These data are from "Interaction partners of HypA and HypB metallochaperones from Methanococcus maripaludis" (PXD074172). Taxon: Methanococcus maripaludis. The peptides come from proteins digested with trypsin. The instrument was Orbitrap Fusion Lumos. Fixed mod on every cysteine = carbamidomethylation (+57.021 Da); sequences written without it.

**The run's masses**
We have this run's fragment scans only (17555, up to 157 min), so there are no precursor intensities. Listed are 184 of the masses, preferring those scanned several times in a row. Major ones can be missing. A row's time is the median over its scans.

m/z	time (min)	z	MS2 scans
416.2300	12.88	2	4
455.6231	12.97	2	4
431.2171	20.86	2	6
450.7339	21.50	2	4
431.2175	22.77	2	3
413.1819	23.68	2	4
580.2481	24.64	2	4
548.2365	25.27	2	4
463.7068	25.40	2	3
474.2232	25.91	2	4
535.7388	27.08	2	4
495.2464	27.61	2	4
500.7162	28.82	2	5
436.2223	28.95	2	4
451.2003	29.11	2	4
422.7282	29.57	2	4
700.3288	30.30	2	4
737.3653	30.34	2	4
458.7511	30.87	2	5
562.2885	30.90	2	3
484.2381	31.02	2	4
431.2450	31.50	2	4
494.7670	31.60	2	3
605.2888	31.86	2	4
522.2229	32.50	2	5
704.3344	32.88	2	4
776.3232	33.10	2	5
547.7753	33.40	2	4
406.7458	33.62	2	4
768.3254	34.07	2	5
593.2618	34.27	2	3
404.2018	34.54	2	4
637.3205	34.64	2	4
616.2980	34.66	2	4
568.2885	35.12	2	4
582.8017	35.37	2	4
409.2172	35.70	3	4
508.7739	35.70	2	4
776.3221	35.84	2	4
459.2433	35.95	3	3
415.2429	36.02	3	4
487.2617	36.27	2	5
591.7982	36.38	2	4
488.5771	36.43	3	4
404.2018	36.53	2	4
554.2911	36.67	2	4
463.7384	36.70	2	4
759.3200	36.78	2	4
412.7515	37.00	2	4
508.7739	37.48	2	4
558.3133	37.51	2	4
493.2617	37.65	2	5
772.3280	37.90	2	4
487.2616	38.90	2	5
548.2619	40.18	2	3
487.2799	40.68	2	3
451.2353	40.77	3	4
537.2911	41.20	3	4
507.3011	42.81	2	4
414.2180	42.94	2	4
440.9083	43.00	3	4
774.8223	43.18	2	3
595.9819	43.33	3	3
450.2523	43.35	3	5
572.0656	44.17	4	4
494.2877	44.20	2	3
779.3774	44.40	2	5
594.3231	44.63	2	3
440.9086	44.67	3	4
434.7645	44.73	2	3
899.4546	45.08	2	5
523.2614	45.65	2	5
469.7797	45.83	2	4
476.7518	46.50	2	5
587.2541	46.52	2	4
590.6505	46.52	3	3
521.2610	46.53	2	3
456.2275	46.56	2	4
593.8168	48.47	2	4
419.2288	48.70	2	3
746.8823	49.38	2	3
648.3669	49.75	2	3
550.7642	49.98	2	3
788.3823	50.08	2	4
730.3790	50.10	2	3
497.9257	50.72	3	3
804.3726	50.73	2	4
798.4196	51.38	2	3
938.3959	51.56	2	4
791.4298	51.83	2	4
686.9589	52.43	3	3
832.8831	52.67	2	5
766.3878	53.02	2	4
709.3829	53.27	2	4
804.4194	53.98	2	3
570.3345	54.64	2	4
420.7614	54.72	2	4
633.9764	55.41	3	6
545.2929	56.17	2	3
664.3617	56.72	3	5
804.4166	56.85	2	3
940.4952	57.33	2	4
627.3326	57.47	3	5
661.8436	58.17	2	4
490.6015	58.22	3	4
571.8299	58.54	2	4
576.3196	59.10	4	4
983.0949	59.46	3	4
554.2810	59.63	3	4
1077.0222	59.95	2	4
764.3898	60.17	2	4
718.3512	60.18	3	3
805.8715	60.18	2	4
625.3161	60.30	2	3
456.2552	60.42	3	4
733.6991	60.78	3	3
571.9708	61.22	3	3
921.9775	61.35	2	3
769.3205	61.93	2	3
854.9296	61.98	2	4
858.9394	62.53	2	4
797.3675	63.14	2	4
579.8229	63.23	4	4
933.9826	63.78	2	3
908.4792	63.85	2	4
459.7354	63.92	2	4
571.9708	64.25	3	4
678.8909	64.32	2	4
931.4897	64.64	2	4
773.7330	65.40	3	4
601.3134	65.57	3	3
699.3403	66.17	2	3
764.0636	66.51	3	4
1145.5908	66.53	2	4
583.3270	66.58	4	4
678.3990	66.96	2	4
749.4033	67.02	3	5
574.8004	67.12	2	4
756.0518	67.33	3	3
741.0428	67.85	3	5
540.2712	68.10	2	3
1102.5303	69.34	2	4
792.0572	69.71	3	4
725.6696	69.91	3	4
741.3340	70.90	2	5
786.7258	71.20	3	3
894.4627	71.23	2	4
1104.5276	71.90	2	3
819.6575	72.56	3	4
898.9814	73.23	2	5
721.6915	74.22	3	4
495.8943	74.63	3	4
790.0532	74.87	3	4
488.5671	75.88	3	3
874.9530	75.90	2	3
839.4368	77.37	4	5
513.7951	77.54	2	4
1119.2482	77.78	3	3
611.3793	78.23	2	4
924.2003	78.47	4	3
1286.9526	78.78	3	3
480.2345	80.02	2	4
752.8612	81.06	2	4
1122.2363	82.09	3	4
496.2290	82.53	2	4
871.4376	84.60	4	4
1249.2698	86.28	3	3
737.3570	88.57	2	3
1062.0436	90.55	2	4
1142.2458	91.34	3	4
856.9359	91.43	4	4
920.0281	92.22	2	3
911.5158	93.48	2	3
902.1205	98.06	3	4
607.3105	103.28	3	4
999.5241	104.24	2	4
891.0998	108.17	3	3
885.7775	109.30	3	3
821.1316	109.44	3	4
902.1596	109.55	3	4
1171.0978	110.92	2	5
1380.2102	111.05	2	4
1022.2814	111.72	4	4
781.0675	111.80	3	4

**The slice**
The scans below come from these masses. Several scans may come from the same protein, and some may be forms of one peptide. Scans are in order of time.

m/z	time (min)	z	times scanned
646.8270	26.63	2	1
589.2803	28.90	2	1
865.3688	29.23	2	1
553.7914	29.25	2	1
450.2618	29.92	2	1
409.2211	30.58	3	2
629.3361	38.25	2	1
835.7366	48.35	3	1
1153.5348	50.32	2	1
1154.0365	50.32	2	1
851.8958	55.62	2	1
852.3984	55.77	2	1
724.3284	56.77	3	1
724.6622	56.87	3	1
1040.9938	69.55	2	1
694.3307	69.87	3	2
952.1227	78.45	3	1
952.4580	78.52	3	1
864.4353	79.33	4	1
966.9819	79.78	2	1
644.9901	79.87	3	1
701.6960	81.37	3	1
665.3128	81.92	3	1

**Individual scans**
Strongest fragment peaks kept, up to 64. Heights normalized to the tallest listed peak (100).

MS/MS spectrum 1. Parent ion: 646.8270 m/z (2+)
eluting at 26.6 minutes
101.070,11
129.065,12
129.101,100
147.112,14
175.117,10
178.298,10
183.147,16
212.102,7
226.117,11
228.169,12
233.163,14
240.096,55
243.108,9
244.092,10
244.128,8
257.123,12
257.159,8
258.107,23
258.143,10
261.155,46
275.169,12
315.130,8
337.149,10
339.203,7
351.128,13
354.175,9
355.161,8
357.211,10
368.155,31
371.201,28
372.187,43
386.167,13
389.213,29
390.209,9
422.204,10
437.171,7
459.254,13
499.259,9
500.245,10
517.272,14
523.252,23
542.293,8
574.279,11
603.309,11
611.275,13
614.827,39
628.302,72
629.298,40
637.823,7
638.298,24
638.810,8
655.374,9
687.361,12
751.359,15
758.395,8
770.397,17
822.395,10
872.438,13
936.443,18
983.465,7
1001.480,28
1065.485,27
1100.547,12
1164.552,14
Peaks accounted for: 147.112 y(1) | 275.169 y(2) | 422.204 y(3) | 523.252 y(4) | 751.359 y(6) | 822.395 y(7) | 936.443 y(8) | 1065.485 y(9) | 1164.552 y(10) | 228.169 b(2) | 357.211 b(3) | 542.293 b(5) | 655.374 b(6) | 770.397 b(7) | 129.101 y(1)-18 | 257.159 y(2)-18 | 258.143 y(2)-17 | 459.254 y(4)-64 | 574.279 y(5)-64 | 687.361 y(6)-64 | 758.395 y(7)-64 | 872.438 y(8)-64 | 1001.480 y(9)-64 | 1100.547 y(10)-64 | 339.203 b(3)-18 | 614.827 p-64(2+) | 637.823 p-18(2+) | 315.130 int(ENA) | 101.070 immonium Q
Candidate: KVENAIDTM[+15.9949]QK
How sure: 0.99

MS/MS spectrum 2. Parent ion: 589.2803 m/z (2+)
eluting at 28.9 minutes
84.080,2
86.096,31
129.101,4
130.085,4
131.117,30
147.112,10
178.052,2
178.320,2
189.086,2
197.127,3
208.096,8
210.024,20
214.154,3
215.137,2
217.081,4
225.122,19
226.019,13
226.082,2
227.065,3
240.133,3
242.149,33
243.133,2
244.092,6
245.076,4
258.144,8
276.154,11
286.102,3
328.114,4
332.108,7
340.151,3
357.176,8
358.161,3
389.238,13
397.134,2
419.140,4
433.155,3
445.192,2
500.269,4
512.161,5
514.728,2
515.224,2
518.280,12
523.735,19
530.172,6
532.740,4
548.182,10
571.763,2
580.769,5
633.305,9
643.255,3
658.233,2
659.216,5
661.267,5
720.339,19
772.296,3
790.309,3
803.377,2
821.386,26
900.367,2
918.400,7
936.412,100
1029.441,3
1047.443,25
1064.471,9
Peaks accounted for: 147.112 y(1) | 276.154 y(2) | 389.238 y(3) | 518.280 y(4) | 633.305 y(5) | 720.339 y(6) | 821.386 y(7) | 936.412 y(8) | 1064.471 y(9) | 532.740 y(9)(2+) | 242.149 b(2) | 357.176 b(3) | 129.101 y(1)-18 | 130.085 y(1)-17 | 258.144 y(2)-18 | 500.269 y(4)-18 | 803.377 y(7)-18 | 918.400 y(8)-18 | 1047.443 y(9)-17 | 523.735 y(9)-18(2+) | 225.122 b(2)-17 | 340.151 b(3)-17 | 643.255 b(6)-17 | 772.296 b(7)-17 | 214.154 a(2) | 580.769 p-17(2+) | 189.086 int(TS) | 215.137 int(EL-28) | 217.081 int(DT) | 227.065 int(DE-18) | 243.133 int(EL) | 244.092 int(QD) | 245.076 int(DE) | 332.108 int(SDE) | 358.161 int(DEL) | 419.140 int(DTSD) | 433.155 int(TSDE) | 445.192 int(SDEL) | 84.080 immonium K-17 | 86.096 immonium L/I
Candidate: LQDTSDELEK
How sure: 0.99

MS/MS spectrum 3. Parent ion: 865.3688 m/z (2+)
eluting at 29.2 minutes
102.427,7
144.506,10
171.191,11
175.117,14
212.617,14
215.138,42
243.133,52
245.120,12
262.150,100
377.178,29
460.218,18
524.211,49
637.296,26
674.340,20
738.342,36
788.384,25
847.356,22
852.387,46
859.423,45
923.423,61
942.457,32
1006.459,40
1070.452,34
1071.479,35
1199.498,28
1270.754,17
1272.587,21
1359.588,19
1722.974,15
Peaks accounted for: 175.117 y(1) | 262.150 y(2) | 377.178 y(3) | 524.211 y(4) | 637.296 y(5) | 738.342 y(6) | 852.387 y(7) | 923.423 y(8) | 1070.452 y(9) | 1199.498 y(10) | 243.133 b(2) | 245.120 y(2)-17 | 674.340 y(6)-64 | 788.384 y(7)-64 | 859.423 y(8)-64 | 1006.459 y(9)-64 | 215.138 a(2)
Candidate: LESSNEM[+15.9949]ANTIM[+15.9949]DSR
How sure: 0.99

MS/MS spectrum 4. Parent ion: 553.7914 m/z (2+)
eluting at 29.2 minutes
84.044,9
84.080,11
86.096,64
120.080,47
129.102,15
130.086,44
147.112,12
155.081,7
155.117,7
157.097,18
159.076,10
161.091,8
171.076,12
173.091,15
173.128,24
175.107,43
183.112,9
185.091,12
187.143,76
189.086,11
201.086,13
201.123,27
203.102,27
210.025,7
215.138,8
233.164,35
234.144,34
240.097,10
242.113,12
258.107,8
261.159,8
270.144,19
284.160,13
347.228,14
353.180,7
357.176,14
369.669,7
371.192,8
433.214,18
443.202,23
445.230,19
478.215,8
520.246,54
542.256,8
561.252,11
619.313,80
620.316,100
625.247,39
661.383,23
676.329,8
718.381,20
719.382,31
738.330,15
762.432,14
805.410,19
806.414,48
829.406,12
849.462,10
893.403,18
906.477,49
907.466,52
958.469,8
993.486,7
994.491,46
Peaks accounted for: 433.214 y(4) | 520.246 y(5) | 619.313 y(6) | 718.381 y(7) | 805.410 y(8) | 993.486 y(10) | 201.123 b(2) | 183.112 b(2)-18 | 284.160 b(3)-18 | 371.192 b(4)-18 | 173.128 a(2) | 86.096 immonium L/I
Candidate: ISTSVVSGNSR
How sure: 0.99

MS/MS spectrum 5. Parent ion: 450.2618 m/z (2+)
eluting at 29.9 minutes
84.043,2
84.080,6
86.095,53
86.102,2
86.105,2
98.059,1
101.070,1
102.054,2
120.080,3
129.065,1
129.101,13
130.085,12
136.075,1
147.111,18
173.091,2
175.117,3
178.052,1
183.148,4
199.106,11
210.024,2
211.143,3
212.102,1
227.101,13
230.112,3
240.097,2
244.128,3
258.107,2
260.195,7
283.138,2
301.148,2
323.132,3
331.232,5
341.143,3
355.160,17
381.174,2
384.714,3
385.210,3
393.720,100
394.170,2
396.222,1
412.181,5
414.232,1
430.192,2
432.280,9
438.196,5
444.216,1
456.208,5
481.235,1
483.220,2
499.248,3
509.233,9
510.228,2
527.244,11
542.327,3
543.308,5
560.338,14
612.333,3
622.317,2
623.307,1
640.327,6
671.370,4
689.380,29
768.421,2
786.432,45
Peaks accounted for: 147.111 y(1) | 260.195 y(2) | 331.232 y(3) | 432.280 y(4) | 560.338 y(5) | 689.380 y(6) | 786.432 y(7) | 393.720 y(7)(2+) | 211.143 b(2) | 640.327 b(6) | 129.101 y(1)-18 | 130.085 y(1)-17 | 542.327 y(5)-18 | 543.308 y(5)-17 | 671.370 y(6)-18 | 768.421 y(7)-18 | 384.714 y(7)-18(2+) | 385.210 y(7)-17(2+) | 622.317 b(6)-18 | 623.307 b(6)-17 | 183.148 a(2) | 612.333 a(6) | 173.091 int(TA) | 199.106 int(PE-28) | 212.102 int(QT-18) | 227.101 int(PE) | 230.112 int(QT) | 240.097 int(EQ-18) | 258.107 int(EQ) | 283.138 int(QTA-18) | 301.148 int(QTA) | 355.160 int(PEQ) | 414.232 int(QTAL) | 430.192 int(EQTA) | 456.208 int(PEQT) | 527.244 int(PEQTA) | 84.043 immonium E-18 | 84.080 immonium K-17 | 86.095 immonium L/I | 101.070 immonium Q | 102.054 immonium E
Candidate: IPEQTALK
How sure: 0.99

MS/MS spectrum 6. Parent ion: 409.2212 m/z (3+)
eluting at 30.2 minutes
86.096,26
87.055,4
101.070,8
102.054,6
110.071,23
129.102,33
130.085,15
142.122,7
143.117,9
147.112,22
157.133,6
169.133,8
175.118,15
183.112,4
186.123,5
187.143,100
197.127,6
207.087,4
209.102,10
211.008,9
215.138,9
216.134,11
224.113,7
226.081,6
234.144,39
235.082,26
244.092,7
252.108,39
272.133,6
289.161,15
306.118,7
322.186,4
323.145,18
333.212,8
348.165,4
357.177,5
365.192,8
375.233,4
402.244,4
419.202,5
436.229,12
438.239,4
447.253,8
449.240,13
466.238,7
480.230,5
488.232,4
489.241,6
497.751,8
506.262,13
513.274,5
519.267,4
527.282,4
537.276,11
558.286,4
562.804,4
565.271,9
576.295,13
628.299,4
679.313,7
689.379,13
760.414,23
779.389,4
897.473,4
Peaks accounted for: 147.112 y(1) | 234.144 y(2) | 333.212 y(3) | 447.253 y(4) | 576.295 y(5) | 689.379 y(6) | 760.414 y(7) | 897.473 y(8) | 449.240 y(8)(2+) | 506.262 y(9)(2+) | 562.804 y(10)(2+) | 215.138 b(2) | 466.238 b(4) | 537.276 b(5) | 129.102 y(1)-18 | 130.085 y(1)-17 | 216.134 y(2)-18 | 558.286 y(5)-18 | 497.751 y(9)-17(2+) | 197.127 b(2)-18 | 519.267 b(5)-18 | 187.143 a(2) | 209.102 int(HA) | 224.113 int(NH-28) | 226.081 int(EN-18) | 244.092 int(EN) | 252.108 int(NH) | 322.186 int(HAI) | 323.145 int(NHA) | 357.177 int(IEN) | 365.192 int(INH) | 436.229 int(INHA) | 86.096 immonium L/I | 87.055 immonium N | 102.054 immonium E | 110.071 immonium H
Candidate: TINHAIENVSK
How sure: 0.99

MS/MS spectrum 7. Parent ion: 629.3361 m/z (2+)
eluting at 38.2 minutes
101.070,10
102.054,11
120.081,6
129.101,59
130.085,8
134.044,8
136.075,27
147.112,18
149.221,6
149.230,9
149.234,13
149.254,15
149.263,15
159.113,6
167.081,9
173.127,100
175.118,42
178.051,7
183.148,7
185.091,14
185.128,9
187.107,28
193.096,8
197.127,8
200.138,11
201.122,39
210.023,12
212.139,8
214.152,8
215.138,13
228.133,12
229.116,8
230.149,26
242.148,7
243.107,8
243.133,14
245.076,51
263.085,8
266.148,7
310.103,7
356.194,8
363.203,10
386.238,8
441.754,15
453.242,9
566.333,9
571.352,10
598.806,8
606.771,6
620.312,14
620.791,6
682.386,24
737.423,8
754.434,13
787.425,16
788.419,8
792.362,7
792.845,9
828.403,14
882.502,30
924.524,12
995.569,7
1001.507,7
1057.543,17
Peaks accounted for: 134.044 y(1) | 263.085 y(2) | 828.403 y(7) | 1057.543 y(9) | 201.122 b(2) | 754.434 b(7) | 882.502 b(8) | 441.754 b(8)(2+) | 995.569 b(9) | 245.076 y(2)-18 | 737.423 b(7)-17 | 173.127 a(2) | 453.242 int(PINQ) | 101.070 immonium Q | 102.054 immonium E
Candidate: SITKPINQLED
How sure: 0.50
Other candidates: SITKPLNQLED (prob. 0.50)
I/L variants: identical fragment masses.

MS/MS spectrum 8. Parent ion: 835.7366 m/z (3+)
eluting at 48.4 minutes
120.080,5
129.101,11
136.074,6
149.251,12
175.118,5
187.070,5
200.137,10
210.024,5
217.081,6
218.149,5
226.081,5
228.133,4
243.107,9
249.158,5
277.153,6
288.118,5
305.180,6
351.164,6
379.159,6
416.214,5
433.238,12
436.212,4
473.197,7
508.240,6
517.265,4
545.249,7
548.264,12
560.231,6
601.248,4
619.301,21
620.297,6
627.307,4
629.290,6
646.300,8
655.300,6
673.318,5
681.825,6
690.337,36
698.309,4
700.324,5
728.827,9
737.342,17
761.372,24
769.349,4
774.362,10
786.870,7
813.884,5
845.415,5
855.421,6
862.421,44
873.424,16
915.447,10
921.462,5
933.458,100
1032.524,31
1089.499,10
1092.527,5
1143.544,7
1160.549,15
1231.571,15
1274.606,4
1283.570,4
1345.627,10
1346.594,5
Peaks accounted for: 218.149 y(2) | 305.180 y(3) | 433.238 y(4) | 548.264 y(5) | 619.301 y(6) | 690.337 y(7) | 761.372 y(8) | 862.421 y(9) | 933.458 y(10) | 1032.524 y(11) | 200.137 b(2) | 646.300 b(6) | 774.362 b(7) | 873.424 b(8) | 1089.499 b(10) | 545.249 b(10)(2+) | 1231.571 b(12) | 1345.627 b(13) | 673.318 b(13)(2+) | 737.342 b(14)(2+) | 786.870 b(15)(2+) | 129.101 y(1)-18 | 416.214 y(4)-17 | 915.447 y(10)-18 | 855.421 b(8)-18 | 728.827 b(14)-17(2+) | 813.884 b(16)-17(2+) | 187.070 int(DA) | 217.081 int(SE) | 228.133 int(QV) | 243.107 int(NQ) | 288.118 int(TDA)
Candidate: AKETSEQVTDAANQVATAAADQSAK
How sure: 0.99

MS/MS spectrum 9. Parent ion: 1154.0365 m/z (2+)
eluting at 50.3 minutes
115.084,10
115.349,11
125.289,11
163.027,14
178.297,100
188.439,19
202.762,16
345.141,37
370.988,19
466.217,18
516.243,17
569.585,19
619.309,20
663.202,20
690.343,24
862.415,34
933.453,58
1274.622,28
Peaks accounted for: 619.309 y(6) | 690.343 y(7) | 862.415 y(9) | 933.453 y(10) | 1274.622 y(13)
Candidate: ETSEQVTDAANQVATAAADQSAK picked at isotope +1
How sure: 0.60

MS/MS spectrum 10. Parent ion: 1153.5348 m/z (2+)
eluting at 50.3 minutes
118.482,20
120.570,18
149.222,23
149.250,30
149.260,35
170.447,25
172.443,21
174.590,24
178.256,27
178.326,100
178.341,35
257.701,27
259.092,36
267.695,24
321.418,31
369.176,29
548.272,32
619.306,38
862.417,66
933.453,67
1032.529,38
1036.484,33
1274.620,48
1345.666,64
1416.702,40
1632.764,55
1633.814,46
Against scan 8, this peptide measures about 199.13 Da lighter. Recurring here: scan 8's y(5), y(6), y(9), y(10) and y(11).
Peaks accounted for: 548.272 y(5) | 619.306 y(6) | 862.417 y(9) | 933.453 y(10) | 1032.529 y(11) | 1274.620 y(13) | 1345.666 y(14) | 1416.702 y(15) | 1632.764 y(17)
Candidate: ETSEQVTDAANQVATAAADQSAK
How sure: 0.90

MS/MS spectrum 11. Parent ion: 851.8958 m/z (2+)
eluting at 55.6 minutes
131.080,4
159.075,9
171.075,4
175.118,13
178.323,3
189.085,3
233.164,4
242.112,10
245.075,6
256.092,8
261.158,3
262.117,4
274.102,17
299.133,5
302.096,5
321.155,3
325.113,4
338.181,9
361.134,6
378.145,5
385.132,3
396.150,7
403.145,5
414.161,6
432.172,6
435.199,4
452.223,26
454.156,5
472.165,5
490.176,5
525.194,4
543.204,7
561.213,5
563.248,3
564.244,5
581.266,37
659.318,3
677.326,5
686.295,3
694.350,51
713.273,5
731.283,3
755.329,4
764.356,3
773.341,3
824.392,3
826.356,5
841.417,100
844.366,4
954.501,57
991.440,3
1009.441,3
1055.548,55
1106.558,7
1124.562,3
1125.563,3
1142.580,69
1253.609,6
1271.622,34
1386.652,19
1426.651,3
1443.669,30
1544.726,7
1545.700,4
Peaks accounted for: 175.118 y(1) | 338.181 y(2) | 452.223 y(3) | 581.266 y(4) | 694.350 y(5) | 841.417 y(6) | 954.501 y(7) | 1055.548 y(8) | 1142.580 y(9) | 1271.622 y(10) | 1386.652 y(11) | 1443.669 y(12) | 1544.726 y(13) | 159.075 b(2) | 432.172 b(5) | 561.213 b(6) | 1009.441 b(10) | 321.155 y(2)-17 | 435.199 y(3)-17 | 564.244 y(4)-17 | 677.326 y(5)-17 | 824.392 y(6)-17 | 1124.562 y(9)-18 | 1125.563 y(9)-17 | 1253.609 y(10)-18 | 1426.651 y(12)-17 | 764.356 y(13)-17(2+) | 242.112 b(3)-18 | 299.133 b(4)-18 | 414.161 b(5)-18 | 543.204 b(6)-18 | 731.283 b(8)-18 | 844.366 b(9)-18 | 991.440 b(10)-18 | 131.080 a(2) | 171.075 int(ST-18) | 189.085 int(ST) | 233.164 int(LF-28) | 245.075 int(DE) | 256.092 int(TGD-18) | 261.158 int(LF) | 274.102 int(TGD) | 302.096 int(GDE) | 361.134 int(STGD) | 403.145 int(TGDE)
Candidate: ASTGDESTLFLENYR
How sure: 0.99

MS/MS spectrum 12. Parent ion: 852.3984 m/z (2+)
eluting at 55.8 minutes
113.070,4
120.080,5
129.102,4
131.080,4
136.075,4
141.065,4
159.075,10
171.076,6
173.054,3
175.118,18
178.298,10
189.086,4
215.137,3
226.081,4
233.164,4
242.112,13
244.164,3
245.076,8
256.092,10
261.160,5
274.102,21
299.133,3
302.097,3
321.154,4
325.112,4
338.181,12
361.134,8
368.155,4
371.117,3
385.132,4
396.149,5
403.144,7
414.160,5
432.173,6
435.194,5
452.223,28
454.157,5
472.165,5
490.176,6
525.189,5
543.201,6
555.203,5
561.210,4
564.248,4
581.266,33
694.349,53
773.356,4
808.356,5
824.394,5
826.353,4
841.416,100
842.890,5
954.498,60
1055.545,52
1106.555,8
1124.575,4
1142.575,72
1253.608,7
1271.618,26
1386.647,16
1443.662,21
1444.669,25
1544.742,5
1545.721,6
Peaks accounted for: 175.118 y(1) | 338.181 y(2) | 452.223 y(3) | 581.266 y(4) | 694.349 y(5) | 841.416 y(6) | 954.498 y(7) | 1055.545 y(8) | 1142.575 y(9) | 1271.618 y(10) | 1386.647 y(11) | 1443.662 y(12) | 159.075 b(2) | 432.173 b(5) | 561.210 b(6) | 321.154 y(2)-17 | 435.194 y(3)-17 | 824.394 y(6)-17 | 1124.575 y(9)-18 | 1253.608 y(10)-18 | 141.065 b(2)-18 | 242.112 b(3)-18 | 299.133 b(4)-18 | 414.160 b(5)-18 | 543.201 b(6)-18 | 131.080 a(2) | 842.890 p-18(2+) | 171.076 int(ST-18) | 173.054 int(GD) | 189.086 int(ST) | 215.137 int(TL) | 233.164 int(LF-28) | 245.076 int(DE) | 256.092 int(TGD-18) | 261.160 int(LF) | 274.102 int(TGD) | 302.097 int(GDE) | 361.134 int(STGD) | 403.144 int(TGDE) | 120.080 immonium F | 136.075 immonium Y | 1444.669 y(12) M+1
Candidate: ASTGDESTLFLENYR picked at isotope +1
How sure: 0.99

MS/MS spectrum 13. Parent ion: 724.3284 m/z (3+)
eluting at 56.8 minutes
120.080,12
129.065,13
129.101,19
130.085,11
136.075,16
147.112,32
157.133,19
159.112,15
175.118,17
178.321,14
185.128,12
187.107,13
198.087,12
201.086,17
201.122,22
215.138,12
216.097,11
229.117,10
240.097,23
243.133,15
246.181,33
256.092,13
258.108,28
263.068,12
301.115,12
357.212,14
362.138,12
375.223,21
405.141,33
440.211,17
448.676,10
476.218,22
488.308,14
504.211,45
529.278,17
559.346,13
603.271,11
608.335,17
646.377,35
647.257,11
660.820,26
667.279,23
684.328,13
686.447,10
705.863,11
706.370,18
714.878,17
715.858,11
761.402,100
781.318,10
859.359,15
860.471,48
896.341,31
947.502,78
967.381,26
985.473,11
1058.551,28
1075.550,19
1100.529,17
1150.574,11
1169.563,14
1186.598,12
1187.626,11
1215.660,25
Peaks accounted for: 147.112 y(1) | 246.181 y(2) | 375.223 y(3) | 488.308 y(4) | 559.346 y(5) | 646.377 y(6) | 761.402 y(7) | 860.471 y(8) | 947.502 y(9) | 1075.550 y(10) | 258.108 b(3) | 405.141 b(4) | 504.211 b(5) | 667.279 b(6) | 781.318 b(7) | 896.341 b(8) | 967.381 b(9) | 129.101 y(1)-18 | 130.085 y(1)-17 | 357.212 y(3)-18 | 529.278 y(10)-18(2+) | 1186.598 y(11)-18 | 240.097 b(3)-18 | 440.211 b(5)-64 | 476.218 a(5) | 157.133 int(AI-28) | 159.112 int(SV-28) | 185.128 int(AI) | 187.107 int(SV) | 198.087 int(QS-18) | 201.086 int(AE) | 201.122 int(EV-28) | 215.138 int(IE-28) | 216.097 int(QS) | 229.117 int(EV) | 243.133 int(IE) | 263.068 int(DM[+15.9949]) | 301.115 int(NDA) | 362.138 int(DM[+15.9949]V) | 136.075 immonium Y
Candidate: AADM[+15.9949]VYNDAEQSVDSAIEVK
How sure: 0.99

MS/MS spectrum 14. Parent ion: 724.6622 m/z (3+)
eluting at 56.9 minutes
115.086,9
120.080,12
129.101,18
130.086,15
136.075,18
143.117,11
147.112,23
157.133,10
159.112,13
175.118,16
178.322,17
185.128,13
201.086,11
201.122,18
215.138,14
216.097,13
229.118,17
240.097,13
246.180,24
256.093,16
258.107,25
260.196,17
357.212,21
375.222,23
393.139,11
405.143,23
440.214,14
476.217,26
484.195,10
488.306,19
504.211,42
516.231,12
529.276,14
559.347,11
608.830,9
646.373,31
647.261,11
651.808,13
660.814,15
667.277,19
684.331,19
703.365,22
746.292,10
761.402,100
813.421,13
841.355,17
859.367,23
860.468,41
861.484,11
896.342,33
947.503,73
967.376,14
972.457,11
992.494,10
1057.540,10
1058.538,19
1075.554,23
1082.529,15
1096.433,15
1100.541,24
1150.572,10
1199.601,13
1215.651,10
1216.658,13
Peaks accounted for: 147.112 y(1) | 246.180 y(2) | 375.222 y(3) | 488.306 y(4) | 559.347 y(5) | 646.373 y(6) | 761.402 y(7) | 860.468 y(8) | 947.503 y(9) | 1075.554 y(10) | 258.107 b(3) | 405.143 b(4) | 504.211 b(5) | 667.277 b(6) | 896.342 b(8) | 967.376 b(9) | 1096.433 b(10) | 129.101 y(1)-18 | 130.086 y(1)-17 | 357.212 y(3)-18 | 1057.540 y(10)-18 | 1058.538 y(10)-17 | 529.276 y(10)-18(2+) | 240.097 b(3)-18 | 440.214 b(5)-64 | 115.086 a(2) | 476.217 a(5) | 157.133 int(AI-28) | 185.128 int(AI) | 201.086 int(AE) | 201.122 int(EV-28) | 216.097 int(QS) | 229.118 int(EV) | 393.139 int(YND) | 136.075 immonium Y
Candidate: AADM[+15.9949]VYNDAEQSVDSAIEVK picked at isotope +1
How sure: 0.99

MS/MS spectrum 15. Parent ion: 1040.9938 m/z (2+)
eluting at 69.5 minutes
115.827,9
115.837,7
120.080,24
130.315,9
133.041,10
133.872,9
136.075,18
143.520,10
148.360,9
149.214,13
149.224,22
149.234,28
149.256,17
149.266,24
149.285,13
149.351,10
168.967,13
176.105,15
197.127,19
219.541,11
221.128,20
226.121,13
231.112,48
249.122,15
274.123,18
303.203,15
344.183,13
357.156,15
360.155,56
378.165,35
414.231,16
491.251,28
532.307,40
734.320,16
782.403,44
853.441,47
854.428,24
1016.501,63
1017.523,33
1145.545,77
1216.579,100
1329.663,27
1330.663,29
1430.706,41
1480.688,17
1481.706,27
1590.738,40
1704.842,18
Peaks accounted for: 303.203 y(3) | 532.307 y(5) | 782.403 y(7) | 853.441 y(8) | 1016.501 y(9) | 1145.545 y(10) | 1216.579 y(11) | 1329.663 y(12) | 1430.706 y(13) | 1590.738 y(14) | 249.122 b(2) | 378.165 b(3) | 491.251 b(4) | 414.231 y(4)-17 | 231.112 b(2)-18 | 360.155 b(3)-18 | 734.320 b(6)-18 | 221.128 a(2) | 274.123 int(LC) | 344.183 int(TEL) | 120.080 immonium F | 133.041 immonium C(cam) | 136.075 immonium Y | 1330.663 y(12) M+1
Candidate: FTELCTLAEYASYTQGVK
How sure: 0.99

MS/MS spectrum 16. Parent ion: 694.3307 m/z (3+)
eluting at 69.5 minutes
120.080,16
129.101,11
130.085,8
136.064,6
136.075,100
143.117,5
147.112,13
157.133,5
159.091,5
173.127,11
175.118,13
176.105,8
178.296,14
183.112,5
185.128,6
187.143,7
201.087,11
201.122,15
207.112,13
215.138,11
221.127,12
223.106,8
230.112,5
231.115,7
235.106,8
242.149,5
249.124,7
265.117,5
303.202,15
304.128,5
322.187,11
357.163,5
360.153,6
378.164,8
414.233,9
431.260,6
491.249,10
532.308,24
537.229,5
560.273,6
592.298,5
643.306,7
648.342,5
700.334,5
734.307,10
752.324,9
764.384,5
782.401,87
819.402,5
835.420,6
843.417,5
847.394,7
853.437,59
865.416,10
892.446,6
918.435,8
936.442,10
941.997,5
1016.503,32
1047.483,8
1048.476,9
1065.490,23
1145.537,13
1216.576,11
The same neutral mass as scan 15, in a different charge state and at about the same time. Shared peaks include that scan's b(4), y(3), y(5), y(7), y(8), y(9), y(10) and y(11).
Peaks accounted for: 147.112 y(1) | 303.202 y(3) | 431.260 y(4) | 532.308 y(5) | 782.401 y(7) | 853.437 y(8) | 1016.503 y(9) | 1145.537 y(10) | 1216.576 y(11) | 249.124 b(2) | 378.164 b(3) | 491.249 b(4) | 752.324 b(6) | 865.416 b(7) | 936.442 b(8) | 1065.490 b(9) | 129.101 y(1)-18 | 130.085 y(1)-17 | 414.233 y(4)-17 | 764.384 y(7)-18 | 835.420 y(8)-18 | 843.417 y(15)-18(2+) | 231.115 b(2)-18 | 360.153 b(3)-18 | 734.307 b(6)-18 | 847.394 b(7)-18 | 918.435 b(8)-18 | 1047.483 b(9)-18 | 221.127 a(2) | 157.133 int(LA-28) | 185.128 int(LA) | 187.143 int(TL-28) | 201.087 int(AE) | 207.112 int(YA-28) | 215.138 int(TL) | 230.112 int(TQ) | 235.106 int(YA) | 265.117 int(YT) | 120.080 immonium F | 136.075 immonium Y
Candidate: FTELCTLAEYASYTQGVK
How sure: 0.99

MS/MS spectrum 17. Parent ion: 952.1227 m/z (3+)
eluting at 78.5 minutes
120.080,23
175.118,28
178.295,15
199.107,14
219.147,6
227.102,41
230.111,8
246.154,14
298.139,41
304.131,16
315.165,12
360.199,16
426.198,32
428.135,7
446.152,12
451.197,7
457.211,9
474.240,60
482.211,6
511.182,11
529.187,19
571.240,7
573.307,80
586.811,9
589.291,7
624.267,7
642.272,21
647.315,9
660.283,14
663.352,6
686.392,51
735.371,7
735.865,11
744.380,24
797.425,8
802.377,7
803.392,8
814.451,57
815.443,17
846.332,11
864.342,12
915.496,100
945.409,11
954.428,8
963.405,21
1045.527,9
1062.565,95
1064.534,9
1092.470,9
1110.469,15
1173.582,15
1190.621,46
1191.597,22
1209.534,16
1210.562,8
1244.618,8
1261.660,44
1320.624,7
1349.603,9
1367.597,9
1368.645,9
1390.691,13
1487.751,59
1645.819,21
Peaks accounted for: 175.118 y(1) | 246.154 y(2) | 360.199 y(3) | 474.240 y(4) | 573.307 y(5) | 686.392 y(6) | 814.451 y(7) | 915.496 y(8) | 1062.565 y(9) | 1190.621 y(10) | 1261.660 y(11) | 1390.691 y(12) | 1487.751 y(13) | 744.380 y(13)(2+) | 1645.819 y(15) | 446.152 b(5) | 660.283 b(7) | 864.342 b(9) | 963.405 b(10) | 1110.469 b(11) | 1209.534 b(12) | 1367.597 b(14) | 457.211 y(4)-17 | 797.425 y(7)-17 | 1045.527 y(9)-17 | 1173.582 y(10)-17 | 586.811 y(10)-18(2+) | 1244.618 y(11)-17 | 735.371 y(13)-18(2+) | 735.865 y(13)-17(2+) | 428.135 b(5)-18 | 529.187 b(6)-18 | 642.272 b(7)-18 | 846.332 b(9)-18 | 1092.470 b(11)-18 | 1349.603 b(14)-18 | 199.107 int(TP) | 227.102 int(PE) | 230.111 int(TQ) | 298.139 int(PEA) | 304.131 int(GM[+15.9949]V) | 426.198 int(PEAQ) | 451.197 int(GM[+15.9949]VF) | 120.080 immonium F
Candidate: DSN[+0.9840]GATIGM[+15.9949]VFVGTPEAQFTQLVNNAR
How sure: 0.90

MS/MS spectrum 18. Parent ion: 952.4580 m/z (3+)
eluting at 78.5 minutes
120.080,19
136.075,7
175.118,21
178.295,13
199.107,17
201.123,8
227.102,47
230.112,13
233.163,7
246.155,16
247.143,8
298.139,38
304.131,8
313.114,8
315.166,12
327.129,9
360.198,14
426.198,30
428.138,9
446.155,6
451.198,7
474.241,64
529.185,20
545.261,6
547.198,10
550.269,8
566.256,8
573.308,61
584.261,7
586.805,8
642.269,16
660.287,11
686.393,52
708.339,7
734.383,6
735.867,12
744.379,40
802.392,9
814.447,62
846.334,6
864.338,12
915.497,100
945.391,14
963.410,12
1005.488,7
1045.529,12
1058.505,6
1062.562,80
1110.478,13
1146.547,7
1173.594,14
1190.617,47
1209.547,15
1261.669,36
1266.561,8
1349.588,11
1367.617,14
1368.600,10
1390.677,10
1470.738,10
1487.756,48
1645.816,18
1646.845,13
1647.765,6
Peaks accounted for: 175.118 y(1) | 246.155 y(2) | 360.198 y(3) | 474.241 y(4) | 573.308 y(5) | 686.393 y(6) | 814.447 y(7) | 915.497 y(8) | 1062.562 y(9) | 1190.617 y(10) | 1261.669 y(11) | 1487.756 y(13) | 744.379 y(13)(2+) | 1645.816 y(15) | 446.155 b(5) | 547.198 b(6) | 660.287 b(7) | 864.338 b(9) | 963.410 b(10) | 1110.478 b(11) | 1209.547 b(12) | 1266.561 b(13) | 1367.617 b(14) | 1045.529 y(9)-17 | 1173.594 y(10)-17 | 586.805 y(10)-18(2+) | 1470.738 y(13)-17 | 735.867 y(13)-17(2+) | 428.138 b(5)-18 | 529.185 b(6)-18 | 642.269 b(7)-18 | 846.334 b(9)-18 | 945.391 b(10)-18 | 1349.588 b(14)-18 | 199.107 int(TP) | 227.102 int(PE) | 230.112 int(TQ) | 247.143 int(VF) | 298.139 int(PEA) | 304.131 int(GM[+15.9949]V) | 426.198 int(PEAQ) | 451.198 int(GM[+15.9949]VF) | 120.080 immonium F
Candidate: DSN[+0.9840]GATIGM[+15.9949]VFVGTPEAQFTQLVNNAR picked at isotope +1
How sure: 0.90

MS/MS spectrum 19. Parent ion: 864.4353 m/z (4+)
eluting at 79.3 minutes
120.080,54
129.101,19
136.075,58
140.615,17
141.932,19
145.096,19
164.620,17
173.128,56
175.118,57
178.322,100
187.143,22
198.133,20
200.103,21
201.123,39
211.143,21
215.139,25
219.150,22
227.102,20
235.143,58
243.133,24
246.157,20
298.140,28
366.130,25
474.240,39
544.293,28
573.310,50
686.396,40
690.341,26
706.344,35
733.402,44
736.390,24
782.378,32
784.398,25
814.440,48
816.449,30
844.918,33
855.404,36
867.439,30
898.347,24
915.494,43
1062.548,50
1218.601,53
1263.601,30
Compared with scan 17, the neutral mass is about 600.37 Da heavier. Shared peaks include that scan's y(1), y(2), y(4), y(5), y(6), y(7), y(8) and y(9).
Peaks accounted for: 175.118 y(1) | 246.157 y(2) | 474.240 y(4) | 573.310 y(5) | 686.396 y(6) | 814.440 y(7) | 915.494 y(8) | 1062.548 y(9) | 782.378 b(15)(2+) | 235.143 a(2) | 298.140 int(PEA) | 120.080 immonium F | 136.075 immonium Y
Candidate: YVPLKDSN[+0.9840]GATIGM[+15.9949]VFVGTPEAQFTQLVNNAR
How sure: 0.85

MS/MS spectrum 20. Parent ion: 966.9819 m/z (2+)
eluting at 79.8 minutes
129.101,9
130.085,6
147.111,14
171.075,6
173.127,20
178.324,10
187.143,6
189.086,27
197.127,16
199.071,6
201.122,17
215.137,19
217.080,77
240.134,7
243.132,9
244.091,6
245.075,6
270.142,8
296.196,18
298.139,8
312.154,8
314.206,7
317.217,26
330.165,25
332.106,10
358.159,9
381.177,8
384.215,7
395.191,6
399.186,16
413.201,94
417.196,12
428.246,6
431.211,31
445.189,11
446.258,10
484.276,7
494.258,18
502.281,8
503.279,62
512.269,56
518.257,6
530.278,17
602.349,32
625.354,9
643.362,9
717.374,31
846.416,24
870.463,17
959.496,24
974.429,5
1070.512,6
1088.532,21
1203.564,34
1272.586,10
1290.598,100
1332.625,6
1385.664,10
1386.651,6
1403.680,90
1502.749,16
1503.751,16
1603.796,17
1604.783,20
Peaks accounted for: 147.111 y(1) | 317.217 y(3) | 446.258 y(4) | 503.279 y(5) | 602.349 y(6) | 717.374 y(7) | 846.416 y(8) | 959.496 y(9) | 1088.532 y(10) | 1203.564 y(11) | 1290.598 y(12) | 1403.680 y(13) | 1502.749 y(14) | 1603.796 y(15) | 217.080 b(2) | 330.165 b(3) | 431.211 b(4) | 530.278 b(5) | 643.362 b(6) | 129.101 y(1)-18 | 130.085 y(1)-17 | 428.246 y(4)-18 | 1272.586 y(12)-18 | 1385.664 y(13)-18 | 1386.651 y(13)-17 | 199.071 b(2)-18 | 312.154 b(3)-18 | 413.201 b(4)-18 | 512.269 b(5)-18 | 625.354 b(6)-18 | 189.086 a(2) | 502.281 a(5) | 173.127 int(TV-28) | 187.143 int(IT-28) | 197.127 int(IT-18) | 201.122 int(TV) | 215.137 int(IT) | 243.132 int(EI) | 244.091 int(GEG) | 245.075 int(DE) | 296.196 int(ITV-18) | 314.206 int(ITV) | 332.106 int(SDE) | 358.159 int(DEL) | 445.189 int(LSDE) | 1503.751 y(14) M+1
Candidate: SEITVLSDELEDVGEGLK
How sure: 0.99

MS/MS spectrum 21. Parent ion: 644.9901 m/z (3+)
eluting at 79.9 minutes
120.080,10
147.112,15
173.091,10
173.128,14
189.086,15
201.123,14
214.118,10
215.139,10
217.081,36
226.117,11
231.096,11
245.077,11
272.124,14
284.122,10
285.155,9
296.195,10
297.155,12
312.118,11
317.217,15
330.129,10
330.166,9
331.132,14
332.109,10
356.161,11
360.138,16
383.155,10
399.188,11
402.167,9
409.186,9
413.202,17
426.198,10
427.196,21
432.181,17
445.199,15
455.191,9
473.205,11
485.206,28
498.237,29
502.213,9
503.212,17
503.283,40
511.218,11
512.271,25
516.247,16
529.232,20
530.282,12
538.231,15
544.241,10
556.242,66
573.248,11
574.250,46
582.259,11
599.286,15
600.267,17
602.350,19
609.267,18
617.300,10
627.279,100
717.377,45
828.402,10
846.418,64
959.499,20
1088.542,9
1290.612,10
Same neutral mass as scan 20, in a different charge state and at about the same time. Shared peaks include scan 20's y(3), y(5), y(6), y(7), y(8), y(9), y(10) and y(12).
Peaks accounted for: 147.112 y(1) | 317.217 y(3) | 503.283 y(5) | 602.350 y(6) | 717.377 y(7) | 846.418 y(8) | 959.499 y(9) | 1088.542 y(10) | 1290.612 y(12) | 217.081 b(2) | 330.166 b(3) | 530.282 b(5) | 828.402 y(8)-18 | 413.202 b(4)-18 | 512.271 b(5)-18 | 189.086 a(2) | 272.124 int(DVG) | 332.109 int(SDE)
Candidate: SEITVLSDELEDVGEGLK
How sure: 0.99

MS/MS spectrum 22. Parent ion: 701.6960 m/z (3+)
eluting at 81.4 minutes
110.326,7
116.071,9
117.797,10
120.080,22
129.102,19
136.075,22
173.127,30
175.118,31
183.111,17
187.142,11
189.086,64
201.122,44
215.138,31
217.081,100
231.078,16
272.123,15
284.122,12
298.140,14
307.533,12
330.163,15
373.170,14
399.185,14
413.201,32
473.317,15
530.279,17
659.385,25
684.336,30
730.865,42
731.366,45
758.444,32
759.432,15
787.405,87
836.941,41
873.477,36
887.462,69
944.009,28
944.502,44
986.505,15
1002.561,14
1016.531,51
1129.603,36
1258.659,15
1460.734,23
Compared with scan 20, this peptide measures about 170.12 Da heavier. Recurring here: scan 20's b(2), b(3) and b(5). Shifted by that mass: scan 20's y(8) to 1016.531 (y(9) here), y(9) to 1129.603 (y(10) here), y(10) to 1258.659 (y(11) here), y(12) to 1460.734 (y(13) here).
Peaks accounted for: 175.118 y(1) | 473.317 y(4) | 659.385 y(6) | 758.444 y(7) | 873.477 y(8) | 1016.531 y(9) | 1129.603 y(10) | 1258.659 y(11) | 1460.734 y(13) | 730.865 y(13)(2+) | 787.405 y(14)(2+) | 836.941 y(15)(2+) | 887.462 y(16)(2+) | 944.009 y(17)(2+) | 217.081 b(2) | 330.163 b(3) | 530.279 b(5) | 413.201 b(4)-18 | 189.086 a(2) | 173.127 int(TV-28) | 183.111 int(TV-18) | 187.142 int(IT-28) | 201.122 int(TV) | 215.138 int(IT) | 272.123 int(DVG) | 731.366 y(13)(2+) M+1
Candidate: SEITVLSDELE[+14.0157]DVGEGLKR
How sure: 0.90

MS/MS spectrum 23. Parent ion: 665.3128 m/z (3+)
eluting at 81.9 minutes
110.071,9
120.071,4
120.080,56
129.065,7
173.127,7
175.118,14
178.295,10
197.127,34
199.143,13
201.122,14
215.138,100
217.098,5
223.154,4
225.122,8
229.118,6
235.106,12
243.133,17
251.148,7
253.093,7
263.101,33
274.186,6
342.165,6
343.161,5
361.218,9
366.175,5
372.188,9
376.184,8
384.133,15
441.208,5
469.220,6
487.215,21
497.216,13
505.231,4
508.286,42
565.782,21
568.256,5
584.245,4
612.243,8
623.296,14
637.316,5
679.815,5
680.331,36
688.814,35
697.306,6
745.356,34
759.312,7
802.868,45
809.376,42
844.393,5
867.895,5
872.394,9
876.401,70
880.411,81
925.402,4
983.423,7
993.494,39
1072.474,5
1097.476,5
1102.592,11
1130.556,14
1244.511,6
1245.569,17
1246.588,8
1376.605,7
Peaks accounted for: 175.118 y(1) | 274.186 y(2) | 361.218 y(3) | 508.286 y(4) | 680.331 y(6) | 809.376 y(7) | 880.411 y(8) | 993.494 y(9) | 1130.556 y(10) | 565.782 y(10)(2+) | 1245.569 y(11) | 623.296 y(11)(2+) | 688.814 y(12)(2+) | 745.356 y(13)(2+) | 802.868 y(14)(2+) | 876.401 y(15)(2+) | 243.133 b(2) | 505.231 b(4) | 679.815 y(12)-18(2+) | 867.895 y(15)-17(2+) | 225.122 b(2)-18 | 372.188 b(3)-18 | 487.215 b(4)-18 | 983.423 b(8)-18 | 215.138 a(2) | 201.122 int(DI-28) | 217.098 int(FS-18) | 223.154 int(HL-28) | 229.118 int(DI) | 235.106 int(FS) | 251.148 int(HL) | 253.093 int(DH) | 263.101 int(FD) | 366.175 int(DHL) | 376.184 int(IFD) | 384.133 int(MDH) | 497.216 int(IMDH) | 110.071 immonium H | 120.080 immonium F
Candidate: EIFDIMDHLAEGDFSVR
How sure: 0.99

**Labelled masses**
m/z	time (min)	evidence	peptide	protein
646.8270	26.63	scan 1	KVENAIDTM[+15.9949]QK	Methyl-accepting chemotaxis protein (A0A8T4CNE2)
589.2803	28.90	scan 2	LQDTSDELEK	Methyl-accepting chemotaxis protein (A0A8T4CNE2)
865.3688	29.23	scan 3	LESSNEM[+15.9949]ANTIM[+15.9949]DSR	Methyl-accepting chemotaxis protein (A0A8T4CNE2)
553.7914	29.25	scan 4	ISTSVVSGNSR	Methyl-accepting chemotaxis protein (A0A8T4CNE2)
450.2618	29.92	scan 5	IPEQTALK	Methyl-accepting chemotaxis protein (A0A8T4CNE2)
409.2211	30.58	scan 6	TINHAIENVSK	Methyl-accepting chemotaxis protein (A0A8T4CNE2)
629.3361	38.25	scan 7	SITKPINQLED (I or L uncertain)	Methyl-accepting chemotaxis protein (A0A8T4CNE2)
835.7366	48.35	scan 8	AKETSEQVTDAANQVATAAADQSAK	Methyl-accepting chemotaxis protein (A0A8T4CNE2)
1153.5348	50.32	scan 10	ETSEQVTDAANQVATAAADQSAK	Methyl-accepting chemotaxis protein (A0A8T4CNE2)
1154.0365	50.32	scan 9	ETSEQVTDAANQVATAAADQSAK picked at isotope +1 (uncertain)	Methyl-accepting chemotaxis protein (A0A8T4CNE2), if the peptide is right
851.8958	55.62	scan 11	ASTGDESTLFLENYR	Methyl-accepting chemotaxis protein (A0A8T4CNE2)
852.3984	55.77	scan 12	ASTGDESTLFLENYR picked at isotope +1	Methyl-accepting chemotaxis protein (A0A8T4CNE2)
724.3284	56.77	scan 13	AADM[+15.9949]VYNDAEQSVDSAIEVK	Methyl-accepting chemotaxis protein (A0A8T4CNE2)
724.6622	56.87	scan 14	AADM[+15.9949]VYNDAEQSVDSAIEVK picked at isotope +1	Methyl-accepting chemotaxis protein (A0A8T4CNE2)
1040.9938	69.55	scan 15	FTELCTLAEYASYTQGVK	Methyl-accepting chemotaxis protein (A0A8T4CNE2)
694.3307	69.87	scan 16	FTELCTLAEYASYTQGVK	Methyl-accepting chemotaxis protein (A0A8T4CNE2)
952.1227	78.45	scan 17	DSN[+0.9840]GATIGM[+15.9949]VFVGTPEAQFTQLVNNAR	Methyl-accepting chemotaxis protein (A0A8T4CNE2)
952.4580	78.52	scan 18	DSN[+0.9840]GATIGM[+15.9949]VFVGTPEAQFTQLVNNAR picked at isotope +1	Methyl-accepting chemotaxis protein (A0A8T4CNE2)
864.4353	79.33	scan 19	YVPLKDSN[+0.9840]GATIGM[+15.9949]VFVGTPEAQFTQLVNNAR	Methyl-accepting chemotaxis protein (A0A8T4CNE2)
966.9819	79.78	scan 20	SEITVLSDELEDVGEGLK	Methyl-accepting chemotaxis protein (A0A8T4CNE2)
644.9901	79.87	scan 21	SEITVLSDELEDVGEGLK	Methyl-accepting chemotaxis protein (A0A8T4CNE2)
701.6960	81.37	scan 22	SEITVLSDELE[+14.0157]DVGEGLKR	Methyl-accepting chemotaxis protein (A0A8T4CNE2)
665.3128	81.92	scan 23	EIFDIMDHLAEGDFSVR	Methyl-accepting chemotaxis protein (A0A8T4CNE2)

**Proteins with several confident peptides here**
- Scans 1, 2, 3, 4, 5, 6, 7, 8, 10, 11, 12, 13, 14, 15, 16, 17, 18, 19, 20, 21, 22 and 23: 17 peptides of Methyl-accepting chemotaxis protein (HNP85_001835, A0A8T4CNE2). These scans cover residues 47-79, 145-152, 201-226, 262-293, 317-327, 383-399, 412-422, 429-482, 486-505 and 514-524 of its 731 residues. Scan 9 may belong here too.